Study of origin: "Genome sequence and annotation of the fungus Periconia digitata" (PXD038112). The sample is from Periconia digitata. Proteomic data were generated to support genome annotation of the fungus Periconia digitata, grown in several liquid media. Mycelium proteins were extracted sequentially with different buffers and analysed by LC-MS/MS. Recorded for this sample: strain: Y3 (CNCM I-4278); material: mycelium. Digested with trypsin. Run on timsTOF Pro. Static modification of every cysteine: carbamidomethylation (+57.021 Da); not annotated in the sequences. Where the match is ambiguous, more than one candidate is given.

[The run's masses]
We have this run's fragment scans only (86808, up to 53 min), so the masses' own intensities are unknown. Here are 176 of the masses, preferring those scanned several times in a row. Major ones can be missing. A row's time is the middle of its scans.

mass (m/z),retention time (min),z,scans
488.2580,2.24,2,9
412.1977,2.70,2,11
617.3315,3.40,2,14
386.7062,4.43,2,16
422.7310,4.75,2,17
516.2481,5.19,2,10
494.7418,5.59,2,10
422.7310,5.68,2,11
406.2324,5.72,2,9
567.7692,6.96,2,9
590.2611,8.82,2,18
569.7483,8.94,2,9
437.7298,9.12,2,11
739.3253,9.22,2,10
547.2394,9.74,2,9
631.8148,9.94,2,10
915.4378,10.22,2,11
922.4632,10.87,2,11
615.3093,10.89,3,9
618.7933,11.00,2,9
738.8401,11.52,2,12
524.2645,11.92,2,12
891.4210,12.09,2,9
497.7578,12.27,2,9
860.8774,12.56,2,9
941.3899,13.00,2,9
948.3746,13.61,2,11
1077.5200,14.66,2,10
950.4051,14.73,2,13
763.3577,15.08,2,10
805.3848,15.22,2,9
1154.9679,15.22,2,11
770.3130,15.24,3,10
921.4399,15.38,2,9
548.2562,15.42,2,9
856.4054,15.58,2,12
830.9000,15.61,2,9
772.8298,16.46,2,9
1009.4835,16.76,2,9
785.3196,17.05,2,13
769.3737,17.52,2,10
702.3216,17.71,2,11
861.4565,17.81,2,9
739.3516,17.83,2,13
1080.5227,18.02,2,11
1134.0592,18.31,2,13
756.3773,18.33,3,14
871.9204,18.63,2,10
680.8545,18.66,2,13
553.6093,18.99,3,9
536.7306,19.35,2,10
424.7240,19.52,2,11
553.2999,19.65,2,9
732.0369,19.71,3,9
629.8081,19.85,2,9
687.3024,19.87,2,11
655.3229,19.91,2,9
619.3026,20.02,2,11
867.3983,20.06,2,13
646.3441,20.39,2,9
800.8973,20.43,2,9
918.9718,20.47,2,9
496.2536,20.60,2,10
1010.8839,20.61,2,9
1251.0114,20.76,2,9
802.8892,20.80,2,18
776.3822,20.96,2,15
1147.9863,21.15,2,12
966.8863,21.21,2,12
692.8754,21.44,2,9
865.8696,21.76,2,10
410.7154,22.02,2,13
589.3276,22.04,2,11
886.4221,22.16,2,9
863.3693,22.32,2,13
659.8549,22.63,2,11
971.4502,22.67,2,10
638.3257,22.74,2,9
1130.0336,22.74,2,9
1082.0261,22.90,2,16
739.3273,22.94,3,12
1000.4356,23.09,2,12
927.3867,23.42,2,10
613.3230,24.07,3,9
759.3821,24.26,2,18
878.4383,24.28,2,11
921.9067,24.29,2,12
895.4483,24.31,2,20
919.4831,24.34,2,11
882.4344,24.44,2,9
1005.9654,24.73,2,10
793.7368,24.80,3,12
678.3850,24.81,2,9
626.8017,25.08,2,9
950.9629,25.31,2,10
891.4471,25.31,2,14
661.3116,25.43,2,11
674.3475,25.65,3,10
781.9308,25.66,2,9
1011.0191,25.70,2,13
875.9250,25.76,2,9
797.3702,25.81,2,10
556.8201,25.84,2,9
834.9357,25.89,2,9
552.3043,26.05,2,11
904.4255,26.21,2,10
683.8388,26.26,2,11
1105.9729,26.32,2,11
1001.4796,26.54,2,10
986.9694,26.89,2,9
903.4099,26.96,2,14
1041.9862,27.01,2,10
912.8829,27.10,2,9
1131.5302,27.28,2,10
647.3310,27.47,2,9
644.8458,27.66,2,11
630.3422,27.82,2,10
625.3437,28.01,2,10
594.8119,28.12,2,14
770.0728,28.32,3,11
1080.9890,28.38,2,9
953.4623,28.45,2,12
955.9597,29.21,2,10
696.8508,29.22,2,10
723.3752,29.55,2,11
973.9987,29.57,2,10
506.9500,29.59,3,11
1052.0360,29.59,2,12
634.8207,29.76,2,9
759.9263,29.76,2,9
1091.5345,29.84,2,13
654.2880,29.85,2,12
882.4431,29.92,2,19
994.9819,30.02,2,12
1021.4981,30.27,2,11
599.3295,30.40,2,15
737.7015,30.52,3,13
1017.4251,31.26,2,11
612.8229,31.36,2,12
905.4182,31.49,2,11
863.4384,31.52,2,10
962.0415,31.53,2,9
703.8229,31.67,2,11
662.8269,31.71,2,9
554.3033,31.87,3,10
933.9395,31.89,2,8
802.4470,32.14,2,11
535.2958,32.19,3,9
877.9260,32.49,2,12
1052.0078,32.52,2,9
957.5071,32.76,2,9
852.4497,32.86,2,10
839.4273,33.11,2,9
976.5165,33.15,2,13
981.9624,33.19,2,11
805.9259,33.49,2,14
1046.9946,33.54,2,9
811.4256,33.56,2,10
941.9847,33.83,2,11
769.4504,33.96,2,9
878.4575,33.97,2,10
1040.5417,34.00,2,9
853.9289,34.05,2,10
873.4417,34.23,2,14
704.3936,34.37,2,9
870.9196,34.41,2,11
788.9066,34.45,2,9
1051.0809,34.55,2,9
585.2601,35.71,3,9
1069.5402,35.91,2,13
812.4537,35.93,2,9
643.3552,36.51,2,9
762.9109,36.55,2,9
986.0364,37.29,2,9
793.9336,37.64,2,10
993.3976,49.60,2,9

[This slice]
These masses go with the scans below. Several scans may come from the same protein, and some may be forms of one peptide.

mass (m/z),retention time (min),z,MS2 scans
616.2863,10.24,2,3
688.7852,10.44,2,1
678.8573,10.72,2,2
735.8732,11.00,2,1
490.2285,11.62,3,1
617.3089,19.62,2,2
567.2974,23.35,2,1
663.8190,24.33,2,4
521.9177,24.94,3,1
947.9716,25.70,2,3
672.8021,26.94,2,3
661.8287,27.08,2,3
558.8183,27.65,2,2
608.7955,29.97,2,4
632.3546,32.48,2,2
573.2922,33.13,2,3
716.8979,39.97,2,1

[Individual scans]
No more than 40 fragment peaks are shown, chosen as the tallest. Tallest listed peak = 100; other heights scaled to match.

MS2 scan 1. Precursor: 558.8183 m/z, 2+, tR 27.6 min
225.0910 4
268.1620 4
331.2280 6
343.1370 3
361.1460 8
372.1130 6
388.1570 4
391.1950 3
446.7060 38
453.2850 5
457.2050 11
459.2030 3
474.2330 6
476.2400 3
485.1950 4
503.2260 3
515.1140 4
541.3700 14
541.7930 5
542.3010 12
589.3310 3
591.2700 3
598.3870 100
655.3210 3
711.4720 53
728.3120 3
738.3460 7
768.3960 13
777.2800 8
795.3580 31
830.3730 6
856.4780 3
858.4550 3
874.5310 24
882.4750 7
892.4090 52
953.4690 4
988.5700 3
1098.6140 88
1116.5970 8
Marked peaks: y3 +LAK (331.2280), y5 +PL (541.3700), y6 +G (598.3870), y7 +I (711.4720), y8 +Y (874.5310), y9 +N (988.5700), b3-H2O (388.1570), b6-H2O (655.3210), b7-H2O (768.3960), b8-NH3 (882.4750), internal-IGP (268.1620), internal-NYI (391.1950)
Interpretation: QNYIGPLLAK
Certainty: very high, 99%

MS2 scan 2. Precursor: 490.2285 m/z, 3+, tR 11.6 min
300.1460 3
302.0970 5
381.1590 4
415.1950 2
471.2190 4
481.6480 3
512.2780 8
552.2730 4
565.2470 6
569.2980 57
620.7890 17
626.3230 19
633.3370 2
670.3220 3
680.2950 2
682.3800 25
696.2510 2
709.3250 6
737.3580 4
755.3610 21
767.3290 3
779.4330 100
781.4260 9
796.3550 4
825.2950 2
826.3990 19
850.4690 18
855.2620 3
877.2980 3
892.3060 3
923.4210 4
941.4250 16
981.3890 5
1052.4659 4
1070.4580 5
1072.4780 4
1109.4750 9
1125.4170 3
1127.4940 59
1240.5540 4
Marked peaks: y5 (569.2980), y6 +G (626.3230), y7 +E (755.3610), y8 +A (826.3990), y9 +D (941.4250), y9^2 (471.2190), y10 +E (1070.4580), y11 +G (1127.4940), y12 +I (1240.5540), y12^2 (620.7890), y13^2 +V (670.3220), y5-NH3 (552.2730), y7-H2O (737.3580), y9-H2O (923.4210), y10-H2O (1052.4659), y11-H2O (1109.4750), internal-GED (302.0970)
Interpretation: EVIGEDAEGHEGVK
Certainty: very high, 99%
Looks chimeric with: GAAPIGPPGNK/2 at m/z 489.77, with y5 (512.2780), y7 (682.3800), y8 (779.4330), y9 (850.4690)

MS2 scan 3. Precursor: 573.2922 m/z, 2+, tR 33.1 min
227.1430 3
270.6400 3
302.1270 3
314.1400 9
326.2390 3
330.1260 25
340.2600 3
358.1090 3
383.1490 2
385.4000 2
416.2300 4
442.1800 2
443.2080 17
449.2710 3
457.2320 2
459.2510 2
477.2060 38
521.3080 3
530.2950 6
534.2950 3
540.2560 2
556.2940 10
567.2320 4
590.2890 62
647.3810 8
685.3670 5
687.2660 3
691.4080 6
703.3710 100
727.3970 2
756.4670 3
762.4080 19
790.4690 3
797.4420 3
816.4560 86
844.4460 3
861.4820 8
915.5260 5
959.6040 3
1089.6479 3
Marked peaks: y3 +SAH (314.1400), y4 +Y (477.2060), y5 +L (590.2890), y6 +L (703.3710), y7 +I (816.4560), y8 +V (915.5260), b3 +DDV (330.1260), b4 +I (443.2080), b5 +L (556.2940), y6-H2O (685.3670), internal-VIL (326.2390), internal-ILL (340.2600)
Interpretation: DDVILLYSAH
Certainty: very high, 99%

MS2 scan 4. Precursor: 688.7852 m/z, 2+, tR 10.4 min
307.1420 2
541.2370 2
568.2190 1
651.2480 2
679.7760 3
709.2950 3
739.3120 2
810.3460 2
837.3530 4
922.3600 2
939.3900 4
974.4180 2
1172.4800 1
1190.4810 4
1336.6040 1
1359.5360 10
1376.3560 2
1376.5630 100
Marked peaks: y2 +CK (307.1420), y6 (709.2950), y7 +Q (837.3530), y8 +H (974.4180), y10 +SE (1190.4810), b6 (739.3120), b7 +A (810.3460), b8 +E (939.3900), y10-H2O (1172.4800), b5-NH3 (651.2480), b8-NH3 (922.3600), precursor-H2O^2 (679.7760), precursor (1376.5630)
Interpretation: WSEHQAAEMCK
Certainty: very high, 99%

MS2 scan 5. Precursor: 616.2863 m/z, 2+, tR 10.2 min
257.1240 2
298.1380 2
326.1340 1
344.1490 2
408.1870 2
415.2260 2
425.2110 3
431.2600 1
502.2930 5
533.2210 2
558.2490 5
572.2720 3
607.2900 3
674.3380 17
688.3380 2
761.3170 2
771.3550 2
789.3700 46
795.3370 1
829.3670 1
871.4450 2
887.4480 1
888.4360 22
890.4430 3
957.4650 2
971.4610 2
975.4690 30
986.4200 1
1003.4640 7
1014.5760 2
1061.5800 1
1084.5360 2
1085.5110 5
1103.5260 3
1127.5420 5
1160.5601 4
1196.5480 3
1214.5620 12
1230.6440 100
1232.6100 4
Marked peaks: y4 (431.2600), y5 +A (502.2930), y7 +GD (674.3380), y8 +D (789.3700), y9 +V (888.4360), y10 +S (975.4690), y11 +Q (1103.5260), y12 +G (1160.5601), b3 +AGQ (257.1240), b6 +SVD (558.2490), y8-H2O (771.3550), y10-H2O (957.4650), y11-H2O (1085.5110), y12-NH3^2 (572.2720), b5-H2O (425.2110), precursor-H2O^2 (607.2900)
Interpretation: AGQSVDGDAGNIK
Certainty: high, 90%

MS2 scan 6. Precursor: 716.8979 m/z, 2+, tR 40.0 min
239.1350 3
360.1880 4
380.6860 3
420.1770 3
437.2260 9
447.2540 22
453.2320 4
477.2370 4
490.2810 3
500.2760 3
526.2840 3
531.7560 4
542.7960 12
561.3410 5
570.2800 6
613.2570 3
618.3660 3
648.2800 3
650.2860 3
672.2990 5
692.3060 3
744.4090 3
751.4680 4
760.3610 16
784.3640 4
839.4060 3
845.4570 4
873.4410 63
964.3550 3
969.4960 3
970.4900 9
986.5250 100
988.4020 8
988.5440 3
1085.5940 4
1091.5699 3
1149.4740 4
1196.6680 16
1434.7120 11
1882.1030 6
Marked peaks: y4 (447.2540), b7 (760.3610), b7^2 (380.6860), b8 +L (873.4410), b8^2 (437.2260), b9 +I (986.5250), b11 +PI (1196.6680), b9-NH3 (969.4960)
Interpretation: KGNTDMILIPIAF
Certainty: moderate, 70%

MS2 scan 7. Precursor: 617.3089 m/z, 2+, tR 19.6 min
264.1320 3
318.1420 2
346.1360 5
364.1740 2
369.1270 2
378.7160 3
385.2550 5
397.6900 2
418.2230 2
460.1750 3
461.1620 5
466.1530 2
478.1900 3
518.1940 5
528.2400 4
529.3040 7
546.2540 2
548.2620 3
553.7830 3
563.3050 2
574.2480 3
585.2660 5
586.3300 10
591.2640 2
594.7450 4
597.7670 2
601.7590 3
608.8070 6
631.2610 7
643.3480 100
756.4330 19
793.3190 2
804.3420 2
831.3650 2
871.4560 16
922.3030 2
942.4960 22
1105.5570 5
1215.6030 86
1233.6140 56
Marked peaks: y3 +PIR (385.2550), y5 +GS (529.3040), y6 +G (586.3300), y7 +G (643.3480), y8 +I (756.4330), y8^2 (378.7160), y9 +D (871.4560), y10 +A (942.4960), y11 +Y (1105.5570), b4 (478.1900), b3-NH3 (346.1360), b4-H2O (460.1750), b4-NH3 (461.1620), b5-NH3 (574.2480), b6-NH3 (631.2610), b9-H2O (831.3650), a2 (264.1320), precursor (1233.6140)
Interpretation: QYADIGGGSPIR
Certainty: very high, 99%

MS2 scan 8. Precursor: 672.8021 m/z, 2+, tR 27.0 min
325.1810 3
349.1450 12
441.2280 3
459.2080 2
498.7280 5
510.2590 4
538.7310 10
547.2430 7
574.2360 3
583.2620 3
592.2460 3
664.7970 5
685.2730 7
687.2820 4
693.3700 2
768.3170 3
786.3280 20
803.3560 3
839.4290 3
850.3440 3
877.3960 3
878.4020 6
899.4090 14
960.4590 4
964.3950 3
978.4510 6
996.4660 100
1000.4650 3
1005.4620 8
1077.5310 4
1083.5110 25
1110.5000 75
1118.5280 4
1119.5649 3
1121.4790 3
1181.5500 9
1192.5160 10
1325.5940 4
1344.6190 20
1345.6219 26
Marked peaks: y5 (685.2730), y6 +T (786.3280), y7 +L (899.4090), y8 +P (996.4660), y8^2 (498.7280), y9 +N (1110.5000), y10 +A (1181.5500), b3 +YAN (349.1450), y6-H2O (768.3170), y8-H2O (978.4510), y9-NH3^2 (547.2430), internal-NPL (325.1810), internal-PLTE (441.2280)
Interpretation: YANPLTEDMYK
Certainty: very high, 99%

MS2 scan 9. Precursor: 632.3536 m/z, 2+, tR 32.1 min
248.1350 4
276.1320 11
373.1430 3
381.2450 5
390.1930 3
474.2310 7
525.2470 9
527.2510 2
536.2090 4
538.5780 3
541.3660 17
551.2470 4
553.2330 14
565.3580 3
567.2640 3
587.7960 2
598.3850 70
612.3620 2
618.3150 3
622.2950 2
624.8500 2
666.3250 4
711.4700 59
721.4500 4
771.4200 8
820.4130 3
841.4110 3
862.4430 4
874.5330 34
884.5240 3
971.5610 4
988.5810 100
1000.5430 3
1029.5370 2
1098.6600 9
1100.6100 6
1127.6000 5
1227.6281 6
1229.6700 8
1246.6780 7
Compared with scan 1, this peptide measures about 147.07 Da heavier. Recurring here: scan 1's y5, y6, y7, y8 and y9.
Marked peaks: y5 (541.3660), y6 +G (598.3850), y7 +I (711.4700), y8 +Y (874.5330), y9 +N (988.5810), b2 +FQ (276.1320), b4 +NY (553.2330), b5 +I (666.3250), y9-NH3 (971.5610), b3-NH3 (373.1430), b4-NH3 (536.2090), b9-NH3 (1029.5370), a2 (248.1350), internal-IGPL (381.2450)
Interpretation: FQNYIGPLLAK
Certainty: very high, 99%

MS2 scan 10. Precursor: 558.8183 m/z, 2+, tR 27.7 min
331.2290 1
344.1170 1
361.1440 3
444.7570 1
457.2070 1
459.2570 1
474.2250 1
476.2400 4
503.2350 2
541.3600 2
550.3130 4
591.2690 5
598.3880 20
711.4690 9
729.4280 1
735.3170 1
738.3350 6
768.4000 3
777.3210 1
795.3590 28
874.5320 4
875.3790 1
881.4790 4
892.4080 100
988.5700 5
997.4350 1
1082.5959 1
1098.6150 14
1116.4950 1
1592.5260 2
Same precursor as scan 1 and at about the same time. Shared peaks include scan 1's y3, y5, y6, y7, y8 and y9.
Marked peaks: y3 +LAK (331.2290), y5 +PL (541.3600), y6 +G (598.3880), y7 +I (711.4690), y8 +Y (874.5320), y9 +N (988.5700), b7-H2O (768.4000), b8-H2O (881.4790), precursor-NH3^2 (550.3130)
Interpretation: QNYIGPLLAK
Certainty: very high, 99%

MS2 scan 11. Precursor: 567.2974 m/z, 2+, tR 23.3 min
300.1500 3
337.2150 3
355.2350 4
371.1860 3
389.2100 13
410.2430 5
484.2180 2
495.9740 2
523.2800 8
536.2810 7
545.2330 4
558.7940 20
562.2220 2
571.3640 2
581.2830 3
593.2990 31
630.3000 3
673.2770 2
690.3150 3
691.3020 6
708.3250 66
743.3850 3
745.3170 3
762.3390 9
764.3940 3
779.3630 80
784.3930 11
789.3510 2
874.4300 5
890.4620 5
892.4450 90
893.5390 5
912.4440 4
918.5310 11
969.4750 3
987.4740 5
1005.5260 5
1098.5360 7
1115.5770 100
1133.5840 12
Marked peaks: y4 (389.2100), y5 +F (536.2810), y6 +G (593.2990), y7 +D (708.3250), y8 +A (779.3630), y9 +L (892.4450), y10 +L (1005.5260), b3 +QLL (355.2350), b10 (987.4740), y7-H2O (690.3150), y7-NH3 (691.3020), y8-NH3 (762.3390), y9-H2O (874.4300), b5-H2O (523.2800), b6-NH3 (581.2830), b8-H2O (784.3930), b9-H2O (912.4440), b10-H2O (969.4750), precursor (1133.5840)
Interpretation: QLLADGFGQGK
Certainty: very high, 99%

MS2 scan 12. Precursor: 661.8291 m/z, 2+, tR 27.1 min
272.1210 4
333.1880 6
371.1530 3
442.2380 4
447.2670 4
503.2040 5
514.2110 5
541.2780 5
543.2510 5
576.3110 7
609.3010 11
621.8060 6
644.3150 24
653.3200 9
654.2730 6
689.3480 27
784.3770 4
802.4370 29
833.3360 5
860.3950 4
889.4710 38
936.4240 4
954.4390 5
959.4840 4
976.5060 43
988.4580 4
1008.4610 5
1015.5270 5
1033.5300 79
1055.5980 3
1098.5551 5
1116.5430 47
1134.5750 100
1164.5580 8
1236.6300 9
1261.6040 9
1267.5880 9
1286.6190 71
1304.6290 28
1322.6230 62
Marked peaks: y2 +WK (333.1880), y5 +NEL (689.3480), y6 +L (802.4370), y7 +S (889.4710), y8 +S (976.5060), y9 +G (1033.5300), y10 +T (1134.5750), y8-NH3 (959.4840), y9-H2O (1015.5270), y10-H2O (1116.5430), y11-H2O^2 (609.3010), b3-H2O (272.1210), b6-H2O (503.2040), precursor-NH3^2 (653.3200), internal-NELW (543.2510)
Interpretation: STTGSSLNELWK
Certainty: very high, 99%

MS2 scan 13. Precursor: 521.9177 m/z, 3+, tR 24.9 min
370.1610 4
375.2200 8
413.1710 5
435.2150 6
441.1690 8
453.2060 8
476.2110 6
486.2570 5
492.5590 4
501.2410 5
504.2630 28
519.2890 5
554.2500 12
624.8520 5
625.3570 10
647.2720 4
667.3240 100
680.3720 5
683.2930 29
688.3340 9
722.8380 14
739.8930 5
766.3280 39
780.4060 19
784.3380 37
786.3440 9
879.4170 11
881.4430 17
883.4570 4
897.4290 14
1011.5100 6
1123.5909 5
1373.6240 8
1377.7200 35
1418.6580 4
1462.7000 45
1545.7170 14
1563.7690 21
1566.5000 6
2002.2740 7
Marked peaks: y3 +LDK (375.2200), y4 +E (504.2630), y5 +Y (667.3240), y6 +L (780.4060), y7 +T (881.4430), y11^2 (688.3340), y12 +S (1462.7000), b4 (441.1690), b5 +I (554.2500), b6 +E (683.2930), b7 +T (784.3380), b8 +L (897.4290), y4-H2O (486.2570), y12-H2O^2 (722.8380), b7-H2O (766.3280), b8-H2O (879.4170), a4 (413.1710), internal-SDHI (453.2060)
Interpretation: TSDHIETLYELDK
Certainty: very high, 99%

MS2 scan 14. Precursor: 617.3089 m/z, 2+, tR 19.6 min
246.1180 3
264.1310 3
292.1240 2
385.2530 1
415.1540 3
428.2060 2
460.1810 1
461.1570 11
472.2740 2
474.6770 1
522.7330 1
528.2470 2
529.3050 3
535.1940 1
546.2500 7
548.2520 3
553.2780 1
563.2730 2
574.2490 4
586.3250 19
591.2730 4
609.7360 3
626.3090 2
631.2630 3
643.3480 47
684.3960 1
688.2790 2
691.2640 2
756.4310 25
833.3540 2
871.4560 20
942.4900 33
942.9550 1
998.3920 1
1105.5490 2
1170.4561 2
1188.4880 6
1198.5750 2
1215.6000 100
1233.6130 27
Same precursor as scan 7 and at about the same time. Recurring here: that scan's y3, y5, y6, y7, y8, y9, y10 and y11.
Marked peaks: y3 +PIR (385.2530), y5 +GS (529.3050), y6 +G (586.3250), y7 +G (643.3480), y8 +I (756.4310), y9 +D (871.4560), y10 +A (942.4900), y11 +Y (1105.5490), y11^2 (553.2780), b2 +QY (292.1240), b5 +ADI (591.2730), b4-H2O (460.1810), b5-NH3 (574.2490), b6-NH3 (631.2630), a2 (264.1310), precursor (1233.6130)
Interpretation: QYADIGGGSPIR
Certainty: very high, 99%

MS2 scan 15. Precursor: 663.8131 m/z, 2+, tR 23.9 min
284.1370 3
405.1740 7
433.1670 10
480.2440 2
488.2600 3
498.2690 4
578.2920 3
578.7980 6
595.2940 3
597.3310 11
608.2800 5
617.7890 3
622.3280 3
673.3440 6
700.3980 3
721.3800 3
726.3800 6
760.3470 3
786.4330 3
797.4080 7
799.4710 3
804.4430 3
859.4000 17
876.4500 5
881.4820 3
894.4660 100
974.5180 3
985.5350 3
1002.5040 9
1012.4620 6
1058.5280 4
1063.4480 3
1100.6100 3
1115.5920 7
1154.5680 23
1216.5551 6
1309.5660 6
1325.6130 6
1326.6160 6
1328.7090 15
Marked peaks: y5 (498.2690), y6 +V (597.3310), y7 +E (726.3800), y8 +A (797.4080), y9 +P (894.4660), y11 +PY (1154.5680), b4 (433.1670), y5-H2O (480.2440), y9-H2O (876.4500), a4 (405.1740), precursor (1326.6160)
Interpretation: GDPYPAEVAATVH
Certainty: very high, 99%

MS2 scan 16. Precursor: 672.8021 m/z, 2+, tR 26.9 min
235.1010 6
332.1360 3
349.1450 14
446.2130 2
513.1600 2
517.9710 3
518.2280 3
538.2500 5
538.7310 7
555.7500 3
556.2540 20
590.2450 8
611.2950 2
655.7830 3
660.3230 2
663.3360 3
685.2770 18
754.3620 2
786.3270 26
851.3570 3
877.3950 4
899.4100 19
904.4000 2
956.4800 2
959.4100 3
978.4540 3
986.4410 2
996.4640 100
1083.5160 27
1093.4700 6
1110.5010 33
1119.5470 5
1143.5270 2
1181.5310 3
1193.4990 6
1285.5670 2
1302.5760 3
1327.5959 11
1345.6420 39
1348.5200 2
The same precursor as scan 8 and at about the same time. Shared peaks include that scan's b3, y5, y6, y7, y8, y9 and y10.
Marked peaks: y4 (556.2540), y5 +E (685.2770), y6 +T (786.3270), y7 +L (899.4100), y8 +P (996.4640), y9 +N (1110.5010), y9^2 (555.7500), y10 +A (1181.5310), b2 +YA (235.1010), b3 +N (349.1450), b6 +PLT (660.3230), b8 +ED (904.4000), y8-H2O (978.4540), y9-NH3 (1093.4700)
Interpretation: YANPLTEDMYK
Certainty: very high, 99%

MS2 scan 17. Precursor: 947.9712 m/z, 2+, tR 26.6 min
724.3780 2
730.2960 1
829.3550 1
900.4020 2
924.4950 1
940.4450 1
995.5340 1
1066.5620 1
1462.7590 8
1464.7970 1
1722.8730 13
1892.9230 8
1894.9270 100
Relative to scan 15, the neutral mass is about 568.32 Da heavier. Moved by the same mass: scan 15's y5 to 1066.5620 (y10 here), y9 to 1462.7590 (y14 here), y11 to 1722.8730 (y16 here).
Marked peaks: y6 (724.3780), y8 +TV (924.4950), y9 +A (995.5340), y10 +A (1066.5620), y14 (1462.7590), y16 +PY (1722.8730), b7 (730.2960), b9 +VA (900.4020), precursor (1894.9270)
Interpretation: GDPYPAEVAATVHAVNQR
Certainty: high, 90%

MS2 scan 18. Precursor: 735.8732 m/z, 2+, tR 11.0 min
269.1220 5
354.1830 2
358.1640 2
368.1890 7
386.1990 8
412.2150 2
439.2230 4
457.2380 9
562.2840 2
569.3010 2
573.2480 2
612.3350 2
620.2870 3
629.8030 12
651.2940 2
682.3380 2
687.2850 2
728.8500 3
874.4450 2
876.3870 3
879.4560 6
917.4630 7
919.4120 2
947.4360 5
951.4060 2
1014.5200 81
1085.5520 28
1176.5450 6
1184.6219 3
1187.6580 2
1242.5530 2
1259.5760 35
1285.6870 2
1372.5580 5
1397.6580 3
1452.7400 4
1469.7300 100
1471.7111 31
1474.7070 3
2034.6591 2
Marked peaks: y10 (917.4630), y11 +P (1014.5200), y12 +A (1085.5520), y13 +V (1184.6219), b4 (386.1990), b5 +A (457.2380), b3-H2O (269.1220), b4-H2O (368.1890), b5-H2O (439.2230)
Interpretation: NATVAPPATQSAAGSK
Certainty: high, 90%

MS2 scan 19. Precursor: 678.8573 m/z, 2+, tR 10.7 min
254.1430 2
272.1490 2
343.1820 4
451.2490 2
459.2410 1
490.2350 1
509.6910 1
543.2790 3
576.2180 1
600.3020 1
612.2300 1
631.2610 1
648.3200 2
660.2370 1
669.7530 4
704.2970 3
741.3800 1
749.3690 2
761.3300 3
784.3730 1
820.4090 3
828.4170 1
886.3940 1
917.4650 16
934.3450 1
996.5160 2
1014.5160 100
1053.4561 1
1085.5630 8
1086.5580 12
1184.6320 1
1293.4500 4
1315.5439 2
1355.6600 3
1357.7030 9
Relative to scan 18, this peptide measures about 114.03 Da lighter. Shared peaks include that scan's y10, y11, y12 and y13.
Marked peaks: y7 (648.3200), y8 +T (749.3690), y9 +A (820.4090), y10 +P (917.4650), y10^2 (459.2410), y11 +P (1014.5160), y12 +A (1085.5630), y12^2 (543.2790), y13 +V (1184.6320), y11-H2O (996.5160)
Interpretation: ATVAPPATQSAAGSK
Certainty: very high, 99%

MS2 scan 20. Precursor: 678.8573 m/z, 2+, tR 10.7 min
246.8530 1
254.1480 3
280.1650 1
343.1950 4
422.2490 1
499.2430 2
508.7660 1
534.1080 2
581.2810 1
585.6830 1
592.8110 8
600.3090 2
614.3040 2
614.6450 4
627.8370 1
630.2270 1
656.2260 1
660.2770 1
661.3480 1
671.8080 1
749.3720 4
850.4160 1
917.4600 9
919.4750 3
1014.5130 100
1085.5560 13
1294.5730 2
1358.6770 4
The same precursor as scan 19 and at about the same time. Recurring here: scan 19's y8, y10, y11 and y12.
Marked peaks: y8 (749.3720), y10 +PA (917.4600), y11 +P (1014.5130), y12 +A (1085.5560), y13^2 +V (592.8110), b4 (343.1950), y11-NH3^2 (499.2430), b3-H2O (254.1480)
Interpretation: ATVAPPATQSAAGSK
Certainty: high, 90%

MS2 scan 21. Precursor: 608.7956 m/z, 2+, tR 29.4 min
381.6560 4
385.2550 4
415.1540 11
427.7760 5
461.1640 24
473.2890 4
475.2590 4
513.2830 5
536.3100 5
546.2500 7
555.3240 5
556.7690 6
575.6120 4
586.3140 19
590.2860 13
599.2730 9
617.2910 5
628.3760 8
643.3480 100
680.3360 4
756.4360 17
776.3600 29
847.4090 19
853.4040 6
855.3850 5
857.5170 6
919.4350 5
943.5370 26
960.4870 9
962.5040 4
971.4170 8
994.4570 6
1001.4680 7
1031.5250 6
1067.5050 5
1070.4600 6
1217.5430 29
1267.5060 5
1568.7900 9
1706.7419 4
Against scan 7, this peptide measures about 17.03 Da lighter. The peaks in common include that scan's y3, y7 and y8. Shifted by that mass: that scan's b4 to 461.1640.
Marked peaks: y3 +PIR (385.2550), y7 (643.3480), y8 +I (756.4360), b4 (461.1640)
Interpretation: (pyro)-QYADIGGGSPIR
Certainty: high, 90%

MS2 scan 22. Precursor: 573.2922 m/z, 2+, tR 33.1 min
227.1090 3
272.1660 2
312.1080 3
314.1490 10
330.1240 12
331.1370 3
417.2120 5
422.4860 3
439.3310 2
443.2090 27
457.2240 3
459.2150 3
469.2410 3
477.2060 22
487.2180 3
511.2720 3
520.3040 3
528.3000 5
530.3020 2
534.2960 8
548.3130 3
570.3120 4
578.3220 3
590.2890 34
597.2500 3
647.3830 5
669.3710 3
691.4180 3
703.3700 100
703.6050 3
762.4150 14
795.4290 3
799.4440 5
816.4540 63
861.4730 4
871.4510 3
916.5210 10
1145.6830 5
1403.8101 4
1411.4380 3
Same precursor as scan 3 and at about the same time. The peaks in common include that scan's b3, b4, y3, y4, y5, y6 and y7.
Marked peaks: y2 +AH (227.1090), y3 +S (314.1490), y4 +Y (477.2060), y5 +L (590.2890), y6 +L (703.3700), y7 +I (816.4540), b3 +DDV (330.1240), b4 +I (443.2090), b6 +LL (669.3710)
Interpretation: DDVILLYSAH
Certainty: very high, 99%

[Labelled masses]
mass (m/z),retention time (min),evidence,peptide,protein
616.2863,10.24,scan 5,AGQSVDGDAGNIK,Ferrochelatase (A0A9W4UGC4)
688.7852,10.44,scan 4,WSEHQAAEMCK,Ferrochelatase (A0A9W4UGC4)
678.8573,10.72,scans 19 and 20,ATVAPPATQSAAGSK,Ferrochelatase (A0A9W4UGC4)
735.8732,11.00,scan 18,NATVAPPATQSAAGSK,Ferrochelatase (A0A9W4UGC4)
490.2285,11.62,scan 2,EVIGEDAEGHEGVK,Ferrochelatase (A0A9W4UGC4)
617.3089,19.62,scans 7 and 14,QYADIGGGSPIR,Ferrochelatase (A0A9W4UGC4)
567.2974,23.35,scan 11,QLLADGFGQGK,Ferrochelatase (A0A9W4UGC4)
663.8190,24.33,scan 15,GDPYPAEVAATVH,Ferrochelatase (A0A9W4UGC4)
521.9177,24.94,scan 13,TSDHIETLYELDK,Ferrochelatase (A0A9W4UGC4)
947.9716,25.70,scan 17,GDPYPAEVAATVHAVNQR,Ferrochelatase (A0A9W4UGC4)
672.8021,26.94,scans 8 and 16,YANPLTEDMYK,Ferrochelatase (A0A9W4UGC4)
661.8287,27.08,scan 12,STTGSSLNELWK,Ferrochelatase (A0A9W4UGC4)
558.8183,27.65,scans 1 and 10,QNYIGPLLAK,Ferrochelatase (A0A9W4UGC4)
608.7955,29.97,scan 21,(pyro)-QYADIGGGSPIR,Ferrochelatase (A0A9W4UGC4)
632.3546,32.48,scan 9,FQNYIGPLLAK,Ferrochelatase (A0A9W4UGC4)
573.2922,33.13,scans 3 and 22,DDVILLYSAH,Ferrochelatase (A0A9W4UGC4)
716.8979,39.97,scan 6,KGNTDMILIPIAF (uncertain),"Ferrochelatase (A0A9W4UGC4), if the peptide is right"

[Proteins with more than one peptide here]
- Scans 1, 2, 3, 4, 5, 7, 8, 9, 10, 11, 12, 13, 14, 15, 16, 17, 18, 19, 20, 21 and 22: 15 peptides of Ferrochelatase (PDIGIT_LOCUS7558, A0A9W4UGC4). These scans cover residues 35-50, 88-98, 107-118, 120-130, 150-171, 187-198, 208-220, 254-263, 273-290 and 338-364 of its 430 residues. Scan 6 may belong here too.